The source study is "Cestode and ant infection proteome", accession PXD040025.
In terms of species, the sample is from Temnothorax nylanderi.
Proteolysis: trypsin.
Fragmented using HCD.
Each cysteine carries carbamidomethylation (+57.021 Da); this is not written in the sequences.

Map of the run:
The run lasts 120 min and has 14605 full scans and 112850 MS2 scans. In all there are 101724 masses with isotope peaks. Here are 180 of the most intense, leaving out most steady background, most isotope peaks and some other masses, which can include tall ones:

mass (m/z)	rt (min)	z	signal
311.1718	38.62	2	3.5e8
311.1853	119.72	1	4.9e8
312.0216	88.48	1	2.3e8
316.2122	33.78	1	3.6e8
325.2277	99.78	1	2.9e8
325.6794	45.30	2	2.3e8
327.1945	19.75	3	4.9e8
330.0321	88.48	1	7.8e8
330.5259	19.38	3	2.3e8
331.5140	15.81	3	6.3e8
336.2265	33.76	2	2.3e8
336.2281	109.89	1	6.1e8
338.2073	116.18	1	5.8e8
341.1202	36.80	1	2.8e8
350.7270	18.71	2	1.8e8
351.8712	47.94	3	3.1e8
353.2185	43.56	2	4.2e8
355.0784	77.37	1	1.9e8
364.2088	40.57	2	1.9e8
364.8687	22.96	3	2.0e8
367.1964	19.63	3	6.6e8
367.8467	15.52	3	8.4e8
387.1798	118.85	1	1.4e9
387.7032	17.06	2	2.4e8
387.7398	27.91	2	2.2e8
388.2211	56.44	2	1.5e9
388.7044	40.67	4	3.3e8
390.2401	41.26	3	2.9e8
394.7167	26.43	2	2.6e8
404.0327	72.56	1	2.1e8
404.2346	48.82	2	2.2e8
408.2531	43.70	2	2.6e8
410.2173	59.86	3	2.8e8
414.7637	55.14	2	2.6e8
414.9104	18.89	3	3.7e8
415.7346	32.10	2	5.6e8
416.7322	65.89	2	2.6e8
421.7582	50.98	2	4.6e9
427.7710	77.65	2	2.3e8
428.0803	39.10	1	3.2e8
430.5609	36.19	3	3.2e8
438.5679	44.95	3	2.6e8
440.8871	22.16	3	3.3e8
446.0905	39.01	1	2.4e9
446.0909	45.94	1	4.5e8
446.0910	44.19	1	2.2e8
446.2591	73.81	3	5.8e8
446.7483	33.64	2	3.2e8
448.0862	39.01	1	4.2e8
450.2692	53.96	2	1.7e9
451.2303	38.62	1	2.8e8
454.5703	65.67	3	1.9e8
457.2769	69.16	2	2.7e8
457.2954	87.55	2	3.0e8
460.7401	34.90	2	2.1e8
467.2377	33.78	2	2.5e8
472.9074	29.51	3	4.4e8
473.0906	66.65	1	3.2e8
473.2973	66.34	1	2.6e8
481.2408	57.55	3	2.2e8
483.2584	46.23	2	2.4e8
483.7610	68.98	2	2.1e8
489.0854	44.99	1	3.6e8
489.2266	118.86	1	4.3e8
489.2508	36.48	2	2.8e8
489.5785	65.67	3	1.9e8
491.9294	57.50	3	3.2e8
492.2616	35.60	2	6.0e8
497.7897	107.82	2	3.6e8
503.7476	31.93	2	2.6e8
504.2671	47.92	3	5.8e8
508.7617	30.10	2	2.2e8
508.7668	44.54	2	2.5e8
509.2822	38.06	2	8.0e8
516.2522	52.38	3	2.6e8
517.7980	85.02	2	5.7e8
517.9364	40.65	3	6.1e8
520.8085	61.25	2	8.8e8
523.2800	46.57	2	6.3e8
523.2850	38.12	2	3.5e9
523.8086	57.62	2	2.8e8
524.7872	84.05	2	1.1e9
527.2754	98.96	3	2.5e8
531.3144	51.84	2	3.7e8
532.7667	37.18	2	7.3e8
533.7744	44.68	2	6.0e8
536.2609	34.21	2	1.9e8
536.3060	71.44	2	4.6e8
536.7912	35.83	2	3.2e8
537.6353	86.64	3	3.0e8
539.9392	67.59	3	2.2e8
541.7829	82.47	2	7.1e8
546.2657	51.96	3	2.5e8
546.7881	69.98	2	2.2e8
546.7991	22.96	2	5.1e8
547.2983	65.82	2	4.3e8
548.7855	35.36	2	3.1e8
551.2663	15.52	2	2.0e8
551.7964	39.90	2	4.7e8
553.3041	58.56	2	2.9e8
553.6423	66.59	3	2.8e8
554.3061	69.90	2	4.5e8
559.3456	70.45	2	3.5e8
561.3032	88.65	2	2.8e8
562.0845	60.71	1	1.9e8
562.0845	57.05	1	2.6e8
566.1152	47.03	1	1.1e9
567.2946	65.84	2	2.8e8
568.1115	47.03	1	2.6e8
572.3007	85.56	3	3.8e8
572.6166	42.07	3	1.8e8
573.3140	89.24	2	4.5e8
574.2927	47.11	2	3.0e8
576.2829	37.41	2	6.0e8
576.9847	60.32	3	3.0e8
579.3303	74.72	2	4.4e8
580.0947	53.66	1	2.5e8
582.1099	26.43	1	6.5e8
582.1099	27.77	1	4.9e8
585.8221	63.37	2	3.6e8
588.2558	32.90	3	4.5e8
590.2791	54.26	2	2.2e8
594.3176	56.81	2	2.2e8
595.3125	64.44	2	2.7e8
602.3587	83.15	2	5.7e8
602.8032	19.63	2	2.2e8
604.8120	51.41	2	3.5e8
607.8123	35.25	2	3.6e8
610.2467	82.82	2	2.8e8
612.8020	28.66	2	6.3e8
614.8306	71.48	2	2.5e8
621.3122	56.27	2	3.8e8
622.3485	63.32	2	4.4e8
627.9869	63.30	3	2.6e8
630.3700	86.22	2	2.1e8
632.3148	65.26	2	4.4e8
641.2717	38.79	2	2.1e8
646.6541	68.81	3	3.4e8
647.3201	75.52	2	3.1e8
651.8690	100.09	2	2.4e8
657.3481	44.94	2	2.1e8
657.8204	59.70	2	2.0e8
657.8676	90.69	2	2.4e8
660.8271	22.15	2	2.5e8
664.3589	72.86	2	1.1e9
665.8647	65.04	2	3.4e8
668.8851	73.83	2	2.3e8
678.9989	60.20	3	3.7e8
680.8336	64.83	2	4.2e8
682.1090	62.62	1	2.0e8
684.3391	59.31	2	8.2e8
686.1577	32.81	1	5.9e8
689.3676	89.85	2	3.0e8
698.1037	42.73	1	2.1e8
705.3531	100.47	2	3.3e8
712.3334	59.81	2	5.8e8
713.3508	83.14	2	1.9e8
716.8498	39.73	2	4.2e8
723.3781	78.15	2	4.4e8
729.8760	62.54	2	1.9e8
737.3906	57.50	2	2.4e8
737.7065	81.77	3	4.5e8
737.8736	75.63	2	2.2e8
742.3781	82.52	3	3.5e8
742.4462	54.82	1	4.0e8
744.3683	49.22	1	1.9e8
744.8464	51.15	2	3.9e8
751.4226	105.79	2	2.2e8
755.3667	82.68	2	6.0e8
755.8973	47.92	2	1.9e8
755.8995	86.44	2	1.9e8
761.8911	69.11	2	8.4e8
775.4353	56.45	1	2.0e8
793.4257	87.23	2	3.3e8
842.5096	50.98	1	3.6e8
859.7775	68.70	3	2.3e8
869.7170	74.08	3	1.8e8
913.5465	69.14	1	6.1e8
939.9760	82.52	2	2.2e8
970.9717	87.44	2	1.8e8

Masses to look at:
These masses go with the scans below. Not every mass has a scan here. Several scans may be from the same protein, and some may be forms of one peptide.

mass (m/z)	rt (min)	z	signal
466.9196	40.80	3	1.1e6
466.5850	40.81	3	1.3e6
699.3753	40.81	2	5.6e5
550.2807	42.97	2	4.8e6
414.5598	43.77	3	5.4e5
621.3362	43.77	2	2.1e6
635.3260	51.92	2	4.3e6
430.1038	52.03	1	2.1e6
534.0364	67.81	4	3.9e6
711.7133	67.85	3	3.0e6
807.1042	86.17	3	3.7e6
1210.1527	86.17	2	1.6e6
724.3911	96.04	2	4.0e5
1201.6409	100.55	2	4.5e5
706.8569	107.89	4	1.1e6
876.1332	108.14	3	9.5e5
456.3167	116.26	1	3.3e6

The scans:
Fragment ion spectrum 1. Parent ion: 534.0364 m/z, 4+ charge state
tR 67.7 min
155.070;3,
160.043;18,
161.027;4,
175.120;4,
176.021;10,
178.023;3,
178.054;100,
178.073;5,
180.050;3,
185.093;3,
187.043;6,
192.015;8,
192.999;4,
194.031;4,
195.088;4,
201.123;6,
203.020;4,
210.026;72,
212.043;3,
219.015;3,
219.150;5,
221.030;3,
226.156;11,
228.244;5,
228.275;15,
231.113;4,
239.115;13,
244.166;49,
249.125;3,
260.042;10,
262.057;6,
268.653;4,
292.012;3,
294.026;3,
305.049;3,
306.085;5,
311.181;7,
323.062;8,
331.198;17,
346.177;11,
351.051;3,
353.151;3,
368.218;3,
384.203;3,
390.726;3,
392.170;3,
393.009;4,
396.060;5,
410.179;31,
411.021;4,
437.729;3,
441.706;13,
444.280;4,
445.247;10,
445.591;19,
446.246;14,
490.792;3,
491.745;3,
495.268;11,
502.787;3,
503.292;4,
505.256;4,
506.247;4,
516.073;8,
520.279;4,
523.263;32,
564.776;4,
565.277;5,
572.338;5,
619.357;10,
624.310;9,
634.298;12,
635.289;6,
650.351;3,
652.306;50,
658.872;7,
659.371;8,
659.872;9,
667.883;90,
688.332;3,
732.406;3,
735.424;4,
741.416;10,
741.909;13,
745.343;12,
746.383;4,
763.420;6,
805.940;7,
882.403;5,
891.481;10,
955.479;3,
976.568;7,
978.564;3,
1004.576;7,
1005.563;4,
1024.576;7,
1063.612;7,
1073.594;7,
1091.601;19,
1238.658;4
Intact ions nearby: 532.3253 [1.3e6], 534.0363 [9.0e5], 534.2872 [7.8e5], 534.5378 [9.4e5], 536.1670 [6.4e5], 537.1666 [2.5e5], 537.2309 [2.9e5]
Top hit: HTNGLEFPGRPQNLQLSPK (very strong)
Fragment assignments: 226.156: y2-H2O, 239.115: b2, 244.166: y2, 311.181: int PGR, 331.198: y3, 392.170: b4-H2O, 410.179: b4, 444.280: y4, 445.591: y12³⁺, 495.268: a5, 505.256: b5-H2O, 523.263: b5, 572.338: y5, 619.357: y11²⁺, 624.310: a6, 634.298: b6-H2O, 652.306: b6, 658.872: y12-H2O²⁺, 659.371: y12-NH3²⁺, 659.872: y12-NH3²⁺+i, 667.883: y12²⁺, 732.406: y13-H2O²⁺, 741.416: y13²⁺, 805.940: y14²⁺, 1024.576: y9

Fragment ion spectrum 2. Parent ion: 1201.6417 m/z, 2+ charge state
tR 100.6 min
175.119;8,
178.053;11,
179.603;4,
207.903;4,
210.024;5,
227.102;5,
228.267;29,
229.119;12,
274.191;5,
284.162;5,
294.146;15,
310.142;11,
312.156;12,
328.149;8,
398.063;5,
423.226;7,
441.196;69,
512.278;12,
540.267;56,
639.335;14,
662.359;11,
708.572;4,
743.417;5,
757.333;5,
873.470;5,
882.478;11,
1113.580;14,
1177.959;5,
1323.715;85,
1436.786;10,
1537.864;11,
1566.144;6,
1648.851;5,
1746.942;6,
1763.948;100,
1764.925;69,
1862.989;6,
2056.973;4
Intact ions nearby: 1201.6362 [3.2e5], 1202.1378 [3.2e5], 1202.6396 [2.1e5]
Top hit: (-17.03)-QTVEVVPETLPINQQQNQVVR (very strong)
Fragment assignments: 175.119: y1, 227.102: int PE, 229.119: int VE, 274.191: y2, 284.162: a3, 294.146: b3-H2O, 310.142: int PET-H2O, 312.156: b3, 328.149: int PET, 441.196: b4, 540.267: b5, 639.335: b6, 662.359: y11²⁺, 743.417: y6, 873.470: y15-H2O²⁺, 882.478: y15²⁺, 1113.580: y9, 1323.715: y11, 1436.786: y12, 1537.864: y13, 1746.942: y15-NH3, 1763.948: y15, 1862.989: y16

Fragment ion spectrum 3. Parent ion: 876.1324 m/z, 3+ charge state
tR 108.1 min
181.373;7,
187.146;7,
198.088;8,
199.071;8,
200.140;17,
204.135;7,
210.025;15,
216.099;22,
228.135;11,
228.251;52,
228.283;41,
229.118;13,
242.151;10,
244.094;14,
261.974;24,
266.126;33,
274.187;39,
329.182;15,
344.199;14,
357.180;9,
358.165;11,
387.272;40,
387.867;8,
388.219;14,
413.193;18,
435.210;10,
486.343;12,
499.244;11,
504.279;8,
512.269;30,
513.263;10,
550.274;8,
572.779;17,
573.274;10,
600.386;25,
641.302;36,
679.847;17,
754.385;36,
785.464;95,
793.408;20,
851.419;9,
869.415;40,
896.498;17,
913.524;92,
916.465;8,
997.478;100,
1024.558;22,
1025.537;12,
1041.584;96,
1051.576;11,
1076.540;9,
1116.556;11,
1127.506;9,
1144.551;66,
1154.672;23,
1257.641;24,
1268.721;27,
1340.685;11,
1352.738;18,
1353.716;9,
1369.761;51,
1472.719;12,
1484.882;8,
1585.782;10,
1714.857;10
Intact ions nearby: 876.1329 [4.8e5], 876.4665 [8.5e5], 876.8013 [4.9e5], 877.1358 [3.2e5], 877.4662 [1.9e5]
Top hit: HQFVELDQFITNLQQGQNVIVR (very strong)
Fragment assignments: 198.088: int TN-H2O, 200.140: int NL-CO, 216.099: int TN, 228.135: int NL, 229.118: int VE, 242.151: int LQ, 244.094: int DQ, 266.126: b2, 274.187: y2, 329.182: int ITN, 357.180: int LDQ, 358.165: int ELD, 387.272: y3, 413.193: b3, 435.210: b7²⁺, 486.343: y4, 499.244: b8²⁺, 512.269: b4, 572.779: b9²⁺, 600.386: y5, 641.302: b5, 679.847: b11²⁺, 754.385: b6, 785.464: y7, 793.408: b13²⁺, 851.419: b7-H2O, 869.415: b7, 896.498: y8-NH3, 913.524: y8, 997.478: b8, 1024.558: y9-NH3, 1041.584: y9, 1116.556: a9, 1127.506: b9-NH3, 1144.551: b9, 1154.672: y10, 1257.641: b10, 1268.721: y11, 1340.685: b11-H2O, 1352.738: y12-NH3, 1369.761: y12, 1472.719: b12, 1585.782: b13

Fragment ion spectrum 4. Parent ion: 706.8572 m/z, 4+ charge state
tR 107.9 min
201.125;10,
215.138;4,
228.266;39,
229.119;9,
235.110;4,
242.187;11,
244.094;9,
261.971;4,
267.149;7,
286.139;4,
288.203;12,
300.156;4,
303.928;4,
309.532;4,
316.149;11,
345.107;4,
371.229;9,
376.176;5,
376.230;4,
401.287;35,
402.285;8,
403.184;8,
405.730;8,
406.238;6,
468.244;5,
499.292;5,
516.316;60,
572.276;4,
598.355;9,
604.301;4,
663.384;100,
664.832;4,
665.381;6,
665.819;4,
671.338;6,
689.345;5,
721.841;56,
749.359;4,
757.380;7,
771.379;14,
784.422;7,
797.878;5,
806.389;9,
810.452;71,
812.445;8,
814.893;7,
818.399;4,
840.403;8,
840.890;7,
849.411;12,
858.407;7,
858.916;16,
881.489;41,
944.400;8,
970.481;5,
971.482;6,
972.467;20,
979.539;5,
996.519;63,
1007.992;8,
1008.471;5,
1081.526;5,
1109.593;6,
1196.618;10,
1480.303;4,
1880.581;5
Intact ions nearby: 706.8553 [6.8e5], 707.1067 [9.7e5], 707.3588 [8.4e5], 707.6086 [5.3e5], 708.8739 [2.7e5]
Top hit: unidentified

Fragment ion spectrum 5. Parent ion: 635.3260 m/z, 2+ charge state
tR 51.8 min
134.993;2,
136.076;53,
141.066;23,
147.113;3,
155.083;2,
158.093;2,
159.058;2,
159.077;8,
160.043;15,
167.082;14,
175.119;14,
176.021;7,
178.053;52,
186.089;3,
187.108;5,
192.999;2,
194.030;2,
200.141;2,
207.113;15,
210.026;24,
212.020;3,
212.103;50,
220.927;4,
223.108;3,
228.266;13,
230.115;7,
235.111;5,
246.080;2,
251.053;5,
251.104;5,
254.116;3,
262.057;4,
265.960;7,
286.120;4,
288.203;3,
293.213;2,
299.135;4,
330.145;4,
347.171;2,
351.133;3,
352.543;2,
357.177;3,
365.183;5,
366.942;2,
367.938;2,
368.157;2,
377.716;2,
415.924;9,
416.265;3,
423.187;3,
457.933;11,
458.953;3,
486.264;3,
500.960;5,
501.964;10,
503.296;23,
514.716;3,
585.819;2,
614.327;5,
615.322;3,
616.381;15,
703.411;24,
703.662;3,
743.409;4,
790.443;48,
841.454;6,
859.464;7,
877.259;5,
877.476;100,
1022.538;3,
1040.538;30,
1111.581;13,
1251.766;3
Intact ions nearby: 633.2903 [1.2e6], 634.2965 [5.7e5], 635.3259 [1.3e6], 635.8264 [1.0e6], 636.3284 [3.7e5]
Top hit: GTAYSSSISQLR (very strong)
Fragment assignments: 136.076: imm(Y), 141.066: b2-H2O, 158.093: y1-NH3, 159.077: b2, 175.119: y1, 207.113: int AY-CO, 212.103: b3-H2O, 223.108: int YS-CO, 230.115: b3, 235.111: int AY, 251.104: int YS, 288.203: y2, 416.265: y3, 423.187: int TAYS, 486.264: y4-NH3, 503.296: y4, 616.381: y5, 703.411: y6, 790.443: y7, 859.464: y8-H2O, 877.476: y8, 1022.538: y9-H2O, 1040.538: y9, 1111.581: y10

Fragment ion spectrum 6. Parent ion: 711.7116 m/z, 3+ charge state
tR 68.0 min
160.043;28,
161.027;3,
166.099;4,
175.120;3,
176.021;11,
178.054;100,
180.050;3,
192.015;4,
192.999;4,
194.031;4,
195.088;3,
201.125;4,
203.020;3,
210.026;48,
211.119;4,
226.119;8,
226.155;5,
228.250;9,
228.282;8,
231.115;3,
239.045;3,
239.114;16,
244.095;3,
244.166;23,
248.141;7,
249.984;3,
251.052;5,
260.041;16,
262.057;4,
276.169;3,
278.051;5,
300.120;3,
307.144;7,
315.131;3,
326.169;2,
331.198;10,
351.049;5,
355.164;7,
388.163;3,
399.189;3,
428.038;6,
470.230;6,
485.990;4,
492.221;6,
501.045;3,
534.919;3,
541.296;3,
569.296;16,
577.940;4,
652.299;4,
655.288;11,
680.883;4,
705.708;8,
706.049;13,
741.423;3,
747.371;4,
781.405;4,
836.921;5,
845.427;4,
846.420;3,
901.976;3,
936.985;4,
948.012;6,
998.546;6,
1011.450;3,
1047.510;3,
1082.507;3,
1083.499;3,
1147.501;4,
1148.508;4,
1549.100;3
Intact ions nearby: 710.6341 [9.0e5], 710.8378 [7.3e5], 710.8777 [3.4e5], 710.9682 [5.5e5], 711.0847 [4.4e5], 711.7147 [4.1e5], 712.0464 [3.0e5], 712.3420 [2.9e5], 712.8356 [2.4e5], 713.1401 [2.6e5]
Same neutral mass as scan 1, in a different charge state and at about the same time. Shared peaks include scan 1's b2, b6, y2, y3 and y13²⁺.
Top hit: HTNGLEFPGRPQNLQLSPK (strong)
Fragment assignments: 211.119: a2, 226.155: y2-H2O, 239.114: b2, 244.166: y2, 331.198: y3, 652.299: b6, 705.708: parent-H2O³⁺, 706.049: parent-NH3³⁺, 741.423: y13²⁺, 781.405: b14²⁺, 836.921: b15-NH3²⁺, 845.427: b15²⁺, 901.976: b16²⁺, 936.985: b17-NH3²⁺, 948.012: y17²⁺, 998.546: y18²⁺

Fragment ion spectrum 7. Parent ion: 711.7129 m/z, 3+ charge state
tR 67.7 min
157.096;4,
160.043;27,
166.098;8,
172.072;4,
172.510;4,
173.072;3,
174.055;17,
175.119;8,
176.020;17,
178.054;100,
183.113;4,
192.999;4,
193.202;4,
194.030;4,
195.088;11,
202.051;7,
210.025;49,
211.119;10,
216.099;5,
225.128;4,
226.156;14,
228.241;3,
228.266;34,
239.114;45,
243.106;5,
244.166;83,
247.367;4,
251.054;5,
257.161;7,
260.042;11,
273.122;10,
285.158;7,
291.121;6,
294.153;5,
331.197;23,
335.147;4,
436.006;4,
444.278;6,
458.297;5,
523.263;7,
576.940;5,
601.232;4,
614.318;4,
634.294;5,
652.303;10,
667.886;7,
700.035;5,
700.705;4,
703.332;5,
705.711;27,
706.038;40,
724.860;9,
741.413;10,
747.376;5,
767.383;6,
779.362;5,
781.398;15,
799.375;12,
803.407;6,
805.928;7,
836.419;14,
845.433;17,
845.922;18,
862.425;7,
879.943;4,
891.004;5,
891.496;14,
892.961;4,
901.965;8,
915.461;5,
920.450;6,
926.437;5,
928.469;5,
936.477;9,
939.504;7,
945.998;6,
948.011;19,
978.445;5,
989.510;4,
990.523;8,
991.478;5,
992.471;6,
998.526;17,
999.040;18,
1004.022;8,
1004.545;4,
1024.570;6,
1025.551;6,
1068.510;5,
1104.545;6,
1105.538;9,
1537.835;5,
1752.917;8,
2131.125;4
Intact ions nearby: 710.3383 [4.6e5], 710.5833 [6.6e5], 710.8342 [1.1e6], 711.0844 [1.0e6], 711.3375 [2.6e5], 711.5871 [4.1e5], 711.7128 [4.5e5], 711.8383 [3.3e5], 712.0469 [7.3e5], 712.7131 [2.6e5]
Same neutral mass as scan 1, in a different charge state and at about the same time. The peaks in common include scan 1's b6, y2, y3, y4, y9, y12²⁺, y13²⁺ and y14²⁺.
Top hit: HTNGLEFPGRPQNLQLSPK (very strong)
Fragment assignments: 157.096: y3-H2O²⁺, 172.072: int NG, 211.119: a2, 216.099: int TN, 226.156: y2-H2O, 239.114: b2, 244.166: y2, 273.122: int TNG, 285.158: int NGL, 331.197: y3, 335.147: b3-H2O, 444.278: y4, 523.263: b5, 634.294: b6-H2O, 652.303: b6, 667.886: y12²⁺, 705.711: parent-H2O³⁺, 706.038: parent-NH3³⁺, 724.860: b13²⁺, 741.413: y13²⁺, 781.398: b14²⁺, 799.375: b7, 805.928: y14²⁺, 836.419: b15-H2O²⁺, 845.433: b15²⁺, 891.004: y16²⁺, 892.961: b16-H2O²⁺, 901.965: b16²⁺, 936.477: b17-H2O²⁺, 939.504: y17-NH3²⁺, 948.011: y17²⁺, 989.510: y18-H2O²⁺, 998.526: y18²⁺, 1024.570: y9

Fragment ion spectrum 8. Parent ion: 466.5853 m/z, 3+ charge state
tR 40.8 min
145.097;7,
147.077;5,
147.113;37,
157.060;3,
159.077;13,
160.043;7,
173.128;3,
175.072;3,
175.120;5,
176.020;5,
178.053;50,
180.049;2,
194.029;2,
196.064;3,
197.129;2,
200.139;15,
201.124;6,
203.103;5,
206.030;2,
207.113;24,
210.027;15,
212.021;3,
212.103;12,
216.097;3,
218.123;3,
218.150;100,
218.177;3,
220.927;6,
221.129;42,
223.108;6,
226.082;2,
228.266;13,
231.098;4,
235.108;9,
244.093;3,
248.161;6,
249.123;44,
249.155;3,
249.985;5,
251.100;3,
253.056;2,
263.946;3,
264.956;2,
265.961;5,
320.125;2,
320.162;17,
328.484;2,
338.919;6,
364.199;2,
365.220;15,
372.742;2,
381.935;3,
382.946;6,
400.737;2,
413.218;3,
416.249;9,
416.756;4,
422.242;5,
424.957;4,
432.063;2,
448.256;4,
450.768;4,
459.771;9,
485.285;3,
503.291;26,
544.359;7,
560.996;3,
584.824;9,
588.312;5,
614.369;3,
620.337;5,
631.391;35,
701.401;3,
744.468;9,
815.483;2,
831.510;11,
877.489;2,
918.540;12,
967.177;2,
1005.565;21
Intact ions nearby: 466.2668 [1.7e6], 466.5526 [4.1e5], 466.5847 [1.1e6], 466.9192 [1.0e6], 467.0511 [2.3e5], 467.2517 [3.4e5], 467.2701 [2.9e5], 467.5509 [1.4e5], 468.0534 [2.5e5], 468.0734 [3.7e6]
Compared with scan 5, the neutral mass is about 128.10 Da heavier. Recurring here: that scan's b2. Shifted by that mass: scan 5's y3 to 544.359 (y4 here), y4 to 631.391 (y5 here), y5 to 744.468 (y6 here), y6 to 831.510 (y7 here), y7 to 918.540 (y8 here).
Top hit: GTAYSSSISQLRK (very strong)
Fragment assignments: 147.113: y1, 159.077: b2, 200.139: y3-NH3²⁺, 212.103: b3-H2O, 372.742: y6²⁺, 416.249: y7²⁺, 450.768: y8-H2O²⁺, 459.771: y8²⁺, 485.285: int SQLR, 503.291: y9²⁺, 544.359: y4, 584.824: y10²⁺, 614.369: y5-NH3, 620.337: y11²⁺, 631.391: y5, 744.468: y6, 831.510: y7, 918.540: y8, 1005.565: y9

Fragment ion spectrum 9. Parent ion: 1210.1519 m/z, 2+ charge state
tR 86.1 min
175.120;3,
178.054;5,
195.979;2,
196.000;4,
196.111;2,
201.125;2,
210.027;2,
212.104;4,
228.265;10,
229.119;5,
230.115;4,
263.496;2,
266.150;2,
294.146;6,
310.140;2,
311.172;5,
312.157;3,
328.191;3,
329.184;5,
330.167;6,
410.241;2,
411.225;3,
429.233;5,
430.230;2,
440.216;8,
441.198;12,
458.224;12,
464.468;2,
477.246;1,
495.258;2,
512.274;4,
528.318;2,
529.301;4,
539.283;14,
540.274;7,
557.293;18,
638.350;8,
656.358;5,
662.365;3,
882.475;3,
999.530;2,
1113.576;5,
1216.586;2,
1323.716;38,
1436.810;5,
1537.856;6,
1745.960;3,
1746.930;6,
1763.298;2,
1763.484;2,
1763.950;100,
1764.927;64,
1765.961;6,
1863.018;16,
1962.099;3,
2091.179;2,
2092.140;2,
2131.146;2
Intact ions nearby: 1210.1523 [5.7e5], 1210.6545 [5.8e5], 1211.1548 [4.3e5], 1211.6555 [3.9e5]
Relative to scan 2, this peptide measures about 17.02 Da heavier. The peaks in common include that scan's y9, y11, y11²⁺, y12, y13, y15, y15²⁺ and y16. Shifted by that mass: that scan's b3 to 329.184, b4 to 458.224, b5 to 557.293, b6 to 656.358.
Top hit: QTVEVVPETLPINQQQNQVVR (very strong)
Fragment assignments: 175.120: y1, 201.125: int TV, 212.104: b2-H2O, 229.119: int VE, 230.115: b2, 311.172: b3-H2O, 312.157: b3-NH3, 329.184: b3, 330.167: int TVE, 430.230: a4, 440.216: b4-H2O, 441.198: b4-NH3, 458.224: b4, 529.301: a5, 539.283: b5-H2O, 540.274: b5-NH3, 557.293: b5, 638.350: b6-H2O, 656.358: b6, 662.365: y11²⁺, 882.475: y15²⁺, 999.530: y8, 1113.576: y9, 1323.716: y11, 1436.810: y12, 1537.856: y13, 1745.960: y15-H2O, 1746.930: y15-NH3, 1763.950: y15, 1863.018: y16, 1962.099: y17

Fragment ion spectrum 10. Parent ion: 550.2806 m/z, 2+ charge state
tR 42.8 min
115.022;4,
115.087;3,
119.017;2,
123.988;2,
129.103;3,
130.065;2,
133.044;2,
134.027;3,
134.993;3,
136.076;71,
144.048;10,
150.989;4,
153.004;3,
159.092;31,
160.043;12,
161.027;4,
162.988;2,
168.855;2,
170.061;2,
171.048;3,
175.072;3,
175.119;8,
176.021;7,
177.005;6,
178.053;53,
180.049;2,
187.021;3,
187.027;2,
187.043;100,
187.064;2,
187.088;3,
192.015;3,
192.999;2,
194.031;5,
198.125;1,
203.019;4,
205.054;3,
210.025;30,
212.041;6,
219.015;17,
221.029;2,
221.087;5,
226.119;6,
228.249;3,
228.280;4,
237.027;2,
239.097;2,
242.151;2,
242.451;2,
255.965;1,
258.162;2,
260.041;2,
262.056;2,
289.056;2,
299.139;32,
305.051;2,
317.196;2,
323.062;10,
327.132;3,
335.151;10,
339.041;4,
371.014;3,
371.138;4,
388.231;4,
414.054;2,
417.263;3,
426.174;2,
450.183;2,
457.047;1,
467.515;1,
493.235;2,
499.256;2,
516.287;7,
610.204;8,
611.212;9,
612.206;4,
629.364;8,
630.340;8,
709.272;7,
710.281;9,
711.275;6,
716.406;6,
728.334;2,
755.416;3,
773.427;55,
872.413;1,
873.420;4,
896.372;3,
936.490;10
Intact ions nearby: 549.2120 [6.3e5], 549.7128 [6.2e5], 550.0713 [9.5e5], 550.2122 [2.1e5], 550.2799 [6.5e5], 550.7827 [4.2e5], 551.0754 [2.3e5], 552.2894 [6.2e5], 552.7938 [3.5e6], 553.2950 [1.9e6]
Top hit: YYGSLQAAAR (very strong)
Fragment assignments: 136.076: imm(Y), 175.119: y1, 299.139: a2, 317.196: y3, 327.132: b2, 388.231: y4, 516.287: y5, 716.406: y7, 755.416: y8-H2O, 773.427: y8, 936.490: y9

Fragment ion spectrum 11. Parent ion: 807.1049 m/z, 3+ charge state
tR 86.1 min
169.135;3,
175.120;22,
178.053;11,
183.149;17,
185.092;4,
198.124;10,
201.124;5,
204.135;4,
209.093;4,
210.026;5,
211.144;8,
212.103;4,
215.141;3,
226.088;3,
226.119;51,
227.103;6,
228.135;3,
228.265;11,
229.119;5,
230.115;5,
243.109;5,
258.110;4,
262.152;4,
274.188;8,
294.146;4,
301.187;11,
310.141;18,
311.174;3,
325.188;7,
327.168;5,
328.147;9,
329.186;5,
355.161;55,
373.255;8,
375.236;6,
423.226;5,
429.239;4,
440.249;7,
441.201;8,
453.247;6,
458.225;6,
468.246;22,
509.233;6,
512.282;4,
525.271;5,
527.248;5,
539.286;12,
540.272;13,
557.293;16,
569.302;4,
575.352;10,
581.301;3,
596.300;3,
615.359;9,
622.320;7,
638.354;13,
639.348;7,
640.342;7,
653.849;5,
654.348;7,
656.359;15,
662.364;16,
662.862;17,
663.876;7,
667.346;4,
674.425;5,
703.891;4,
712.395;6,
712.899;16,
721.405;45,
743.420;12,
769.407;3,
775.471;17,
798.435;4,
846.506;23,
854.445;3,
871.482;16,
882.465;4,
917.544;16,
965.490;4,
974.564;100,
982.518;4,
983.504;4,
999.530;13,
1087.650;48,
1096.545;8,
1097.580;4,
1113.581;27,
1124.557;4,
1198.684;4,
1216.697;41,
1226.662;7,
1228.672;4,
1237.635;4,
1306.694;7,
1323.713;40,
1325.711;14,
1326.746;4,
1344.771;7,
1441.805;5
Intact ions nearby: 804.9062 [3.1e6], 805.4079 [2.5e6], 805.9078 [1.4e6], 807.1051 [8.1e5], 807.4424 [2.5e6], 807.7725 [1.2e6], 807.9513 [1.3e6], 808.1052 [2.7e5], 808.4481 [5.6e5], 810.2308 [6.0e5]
Same neutral mass as scan 9, in a different charge state and at about the same time. The peaks in common include scan 9's b4, b5, b6, y1, y8, y9, y11 and y11²⁺.
Top hit: QTVEVVPETLPINQQQNQVVR (very strong)
Fragment assignments: 175.120: y1, 212.103: b2-H2O, 230.115: b2, 274.188: y2, 301.187: a3, 311.174: b3-H2O, 325.188: int PIN, 329.186: b3, 373.255: y3, 429.239: int TVEV, 441.201: b4-NH3, 453.247: int PINQ, 458.225: b4, 539.286: b5-H2O, 540.272: b5-NH3, 557.293: b5, 615.359: y5, 638.354: b6-H2O, 653.849: y11-NH3²⁺, 654.348: y11-NH3²⁺+i, 656.359: b6, 662.364: y11²⁺, 662.862: y11²⁺+i, 743.420: y6, 854.445: y7-NH3, 871.482: y7, 882.465: b8, 965.490: b9-H2O, 982.518: y8-NH3, 983.504: b9, 999.530: y8, 1096.545: y9-NH3, 1113.581: y9, 1226.662: y10, 1306.694: y11-NH3, 1323.713: y11

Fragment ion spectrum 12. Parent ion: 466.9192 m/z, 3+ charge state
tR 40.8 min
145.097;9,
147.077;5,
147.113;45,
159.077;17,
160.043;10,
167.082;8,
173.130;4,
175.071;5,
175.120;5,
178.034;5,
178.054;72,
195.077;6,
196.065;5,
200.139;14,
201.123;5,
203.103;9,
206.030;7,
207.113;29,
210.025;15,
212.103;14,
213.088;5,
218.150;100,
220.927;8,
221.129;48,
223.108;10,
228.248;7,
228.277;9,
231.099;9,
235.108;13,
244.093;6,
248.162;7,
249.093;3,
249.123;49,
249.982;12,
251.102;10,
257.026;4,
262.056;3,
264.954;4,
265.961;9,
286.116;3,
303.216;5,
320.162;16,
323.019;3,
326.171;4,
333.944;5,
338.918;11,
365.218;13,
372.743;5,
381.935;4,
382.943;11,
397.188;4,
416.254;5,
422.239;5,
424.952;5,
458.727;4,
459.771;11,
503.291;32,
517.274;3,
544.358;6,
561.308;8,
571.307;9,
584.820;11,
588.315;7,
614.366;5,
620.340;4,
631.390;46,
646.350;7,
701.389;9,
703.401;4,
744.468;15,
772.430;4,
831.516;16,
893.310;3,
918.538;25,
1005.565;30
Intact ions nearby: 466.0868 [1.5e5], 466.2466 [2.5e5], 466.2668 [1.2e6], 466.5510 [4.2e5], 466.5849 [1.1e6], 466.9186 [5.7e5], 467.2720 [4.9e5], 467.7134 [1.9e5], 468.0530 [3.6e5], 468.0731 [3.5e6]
Top hit: GTAYSSSISQLRK as its M+1 isotope (very strong)
Fragment assignments: 147.113: y1, 159.077: b2, 200.139: y3-NH3²⁺, 212.103: b3-H2O, 303.216: y2, 372.743: y6²⁺, 416.254: y7²⁺, 459.771: y8²⁺, 503.291: y9²⁺, 544.358: y4, 584.820: y10²⁺, 614.366: y5-NH3, 620.340: y11²⁺, 631.390: y5, 744.468: y6, 831.516: y7, 918.538: y8, 1005.565: y9

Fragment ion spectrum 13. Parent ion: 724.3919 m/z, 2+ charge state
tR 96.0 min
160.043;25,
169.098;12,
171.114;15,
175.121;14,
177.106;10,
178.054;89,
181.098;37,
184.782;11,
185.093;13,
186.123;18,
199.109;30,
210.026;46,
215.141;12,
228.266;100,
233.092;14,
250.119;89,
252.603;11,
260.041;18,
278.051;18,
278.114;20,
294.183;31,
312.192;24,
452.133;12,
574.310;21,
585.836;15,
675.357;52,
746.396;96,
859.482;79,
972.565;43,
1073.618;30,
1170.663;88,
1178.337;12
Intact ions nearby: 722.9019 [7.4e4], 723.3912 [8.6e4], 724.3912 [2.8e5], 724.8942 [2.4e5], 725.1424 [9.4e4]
Top hit: NYPTLLATAAWAR (very strong)
Fragment assignments: 171.114: int PT-CO, 175.121: y1, 181.098: int PT-H2O, 199.109: int PT, 215.141: int TL, 250.119: a2, 278.114: b2, 294.183: int PTL-H2O, 312.192: int PTL, 574.310: y5, 585.836: y11²⁺, 675.357: y6, 746.396: y7, 859.482: y8, 972.565: y9, 1073.618: y10, 1170.663: y11

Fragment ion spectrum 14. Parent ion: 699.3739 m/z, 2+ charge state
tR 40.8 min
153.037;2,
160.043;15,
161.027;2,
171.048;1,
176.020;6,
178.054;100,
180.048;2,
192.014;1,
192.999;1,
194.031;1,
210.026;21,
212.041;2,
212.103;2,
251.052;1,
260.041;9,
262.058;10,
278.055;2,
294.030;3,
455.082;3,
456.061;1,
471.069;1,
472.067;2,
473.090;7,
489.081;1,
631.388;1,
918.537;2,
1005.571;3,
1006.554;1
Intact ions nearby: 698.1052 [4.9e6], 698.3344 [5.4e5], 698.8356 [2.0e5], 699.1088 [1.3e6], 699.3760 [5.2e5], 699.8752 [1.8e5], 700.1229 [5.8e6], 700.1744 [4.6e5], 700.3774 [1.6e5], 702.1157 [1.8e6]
The same neutral mass as scan 8, in a different charge state and at about the same time. Recurring here: scan 8's y5, y8 and y9.
Top hit: GTAYSSSISQLRK (strong)
Fragment assignments: 212.103: b3-H2O, 631.388: y5, 918.537: y8, 1005.571: y9

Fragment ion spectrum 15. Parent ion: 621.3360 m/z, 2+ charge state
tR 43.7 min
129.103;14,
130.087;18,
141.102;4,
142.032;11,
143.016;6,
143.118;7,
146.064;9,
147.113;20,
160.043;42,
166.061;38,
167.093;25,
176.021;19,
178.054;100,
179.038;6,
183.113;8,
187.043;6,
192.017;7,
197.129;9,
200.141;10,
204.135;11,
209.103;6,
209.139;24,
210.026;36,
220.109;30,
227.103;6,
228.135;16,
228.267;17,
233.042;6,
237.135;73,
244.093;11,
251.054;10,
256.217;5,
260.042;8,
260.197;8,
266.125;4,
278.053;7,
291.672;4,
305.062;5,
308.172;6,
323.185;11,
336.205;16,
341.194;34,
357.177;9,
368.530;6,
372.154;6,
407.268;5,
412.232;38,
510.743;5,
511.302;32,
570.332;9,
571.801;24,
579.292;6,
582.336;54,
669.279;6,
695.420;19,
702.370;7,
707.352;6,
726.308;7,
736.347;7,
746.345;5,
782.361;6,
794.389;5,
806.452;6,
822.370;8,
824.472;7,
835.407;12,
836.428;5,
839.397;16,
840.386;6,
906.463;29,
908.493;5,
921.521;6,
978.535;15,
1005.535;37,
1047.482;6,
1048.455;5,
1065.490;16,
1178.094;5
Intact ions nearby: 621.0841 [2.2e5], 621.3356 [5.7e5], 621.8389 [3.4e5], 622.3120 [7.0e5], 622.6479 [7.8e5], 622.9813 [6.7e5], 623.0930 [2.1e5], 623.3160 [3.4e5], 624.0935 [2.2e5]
Top hit: VHVNEQQFLK (very strong)
Fragment assignments: 129.103: y1-H2O, 130.087: y1-NH3, 147.113: y1, 209.139: a2, 237.135: b2, 260.197: y2, 336.205: b3, 372.154: int NEQ, 407.268: y3, 571.801: y9²⁺, 579.292: b5, 707.352: b6, 835.407: b7, 906.463: y7, 1005.535: y8

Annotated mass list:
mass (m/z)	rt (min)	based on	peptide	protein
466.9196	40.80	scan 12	GTAYSSSISQLRK as its M+1 isotope	Hexamerin-like (A0A6J1QIE2)
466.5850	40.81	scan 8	GTAYSSSISQLRK	Hexamerin-like (A0A6J1QIE2)
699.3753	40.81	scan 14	GTAYSSSISQLRK	Hexamerin-like (A0A6J1QIE2)
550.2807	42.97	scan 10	YYGSLQAAAR	Hexamerin-like (A0A6J1QIE2)
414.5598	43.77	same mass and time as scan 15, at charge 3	VHVNEQQFLK	Hexamerin-like (A0A6J1QIE2)
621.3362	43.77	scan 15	VHVNEQQFLK	Hexamerin-like (A0A6J1QIE2)
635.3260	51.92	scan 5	GTAYSSSISQLR	Hexamerin-like (A0A6J1QIE2)
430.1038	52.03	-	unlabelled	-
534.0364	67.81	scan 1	HTNGLEFPGRPQNLQLSPK	Hexamerin-like (A0A6J1QIE2)
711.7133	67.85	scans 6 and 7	HTNGLEFPGRPQNLQLSPK	Hexamerin-like (A0A6J1QIE2)
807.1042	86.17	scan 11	QTVEVVPETLPINQQQNQVVR	Hexamerin-like (A0A6J1QIE2)
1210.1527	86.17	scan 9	QTVEVVPETLPINQQQNQVVR	Hexamerin-like (A0A6J1QIE2)
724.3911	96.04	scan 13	NYPTLLATAAWAR	Hexamerin-like (A0A6J1QIE2)
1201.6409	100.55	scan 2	(-17.03)-QTVEVVPETLPINQQQNQVVR	Hexamerin-like (A0A6J1QIE2)
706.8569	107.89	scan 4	unlabelled	-
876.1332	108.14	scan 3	HQFVELDQFITNLQQGQNVIVR	Hexamerin-like (A0A6J1QIE2)
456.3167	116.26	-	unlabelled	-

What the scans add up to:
- Scans 1, 2, 3, 5, 6, 7, 8, 9, 10, 11, 12, 13, 14 and 15: 8 peptides of Hexamerin-like (LOC112460104, A0A6J1QIE2, Temnothorax curvispinosus). These scans cover residues 97-109, 123-145, 308-326, 384-393, 572-593 and 708-728 of its 984 residues.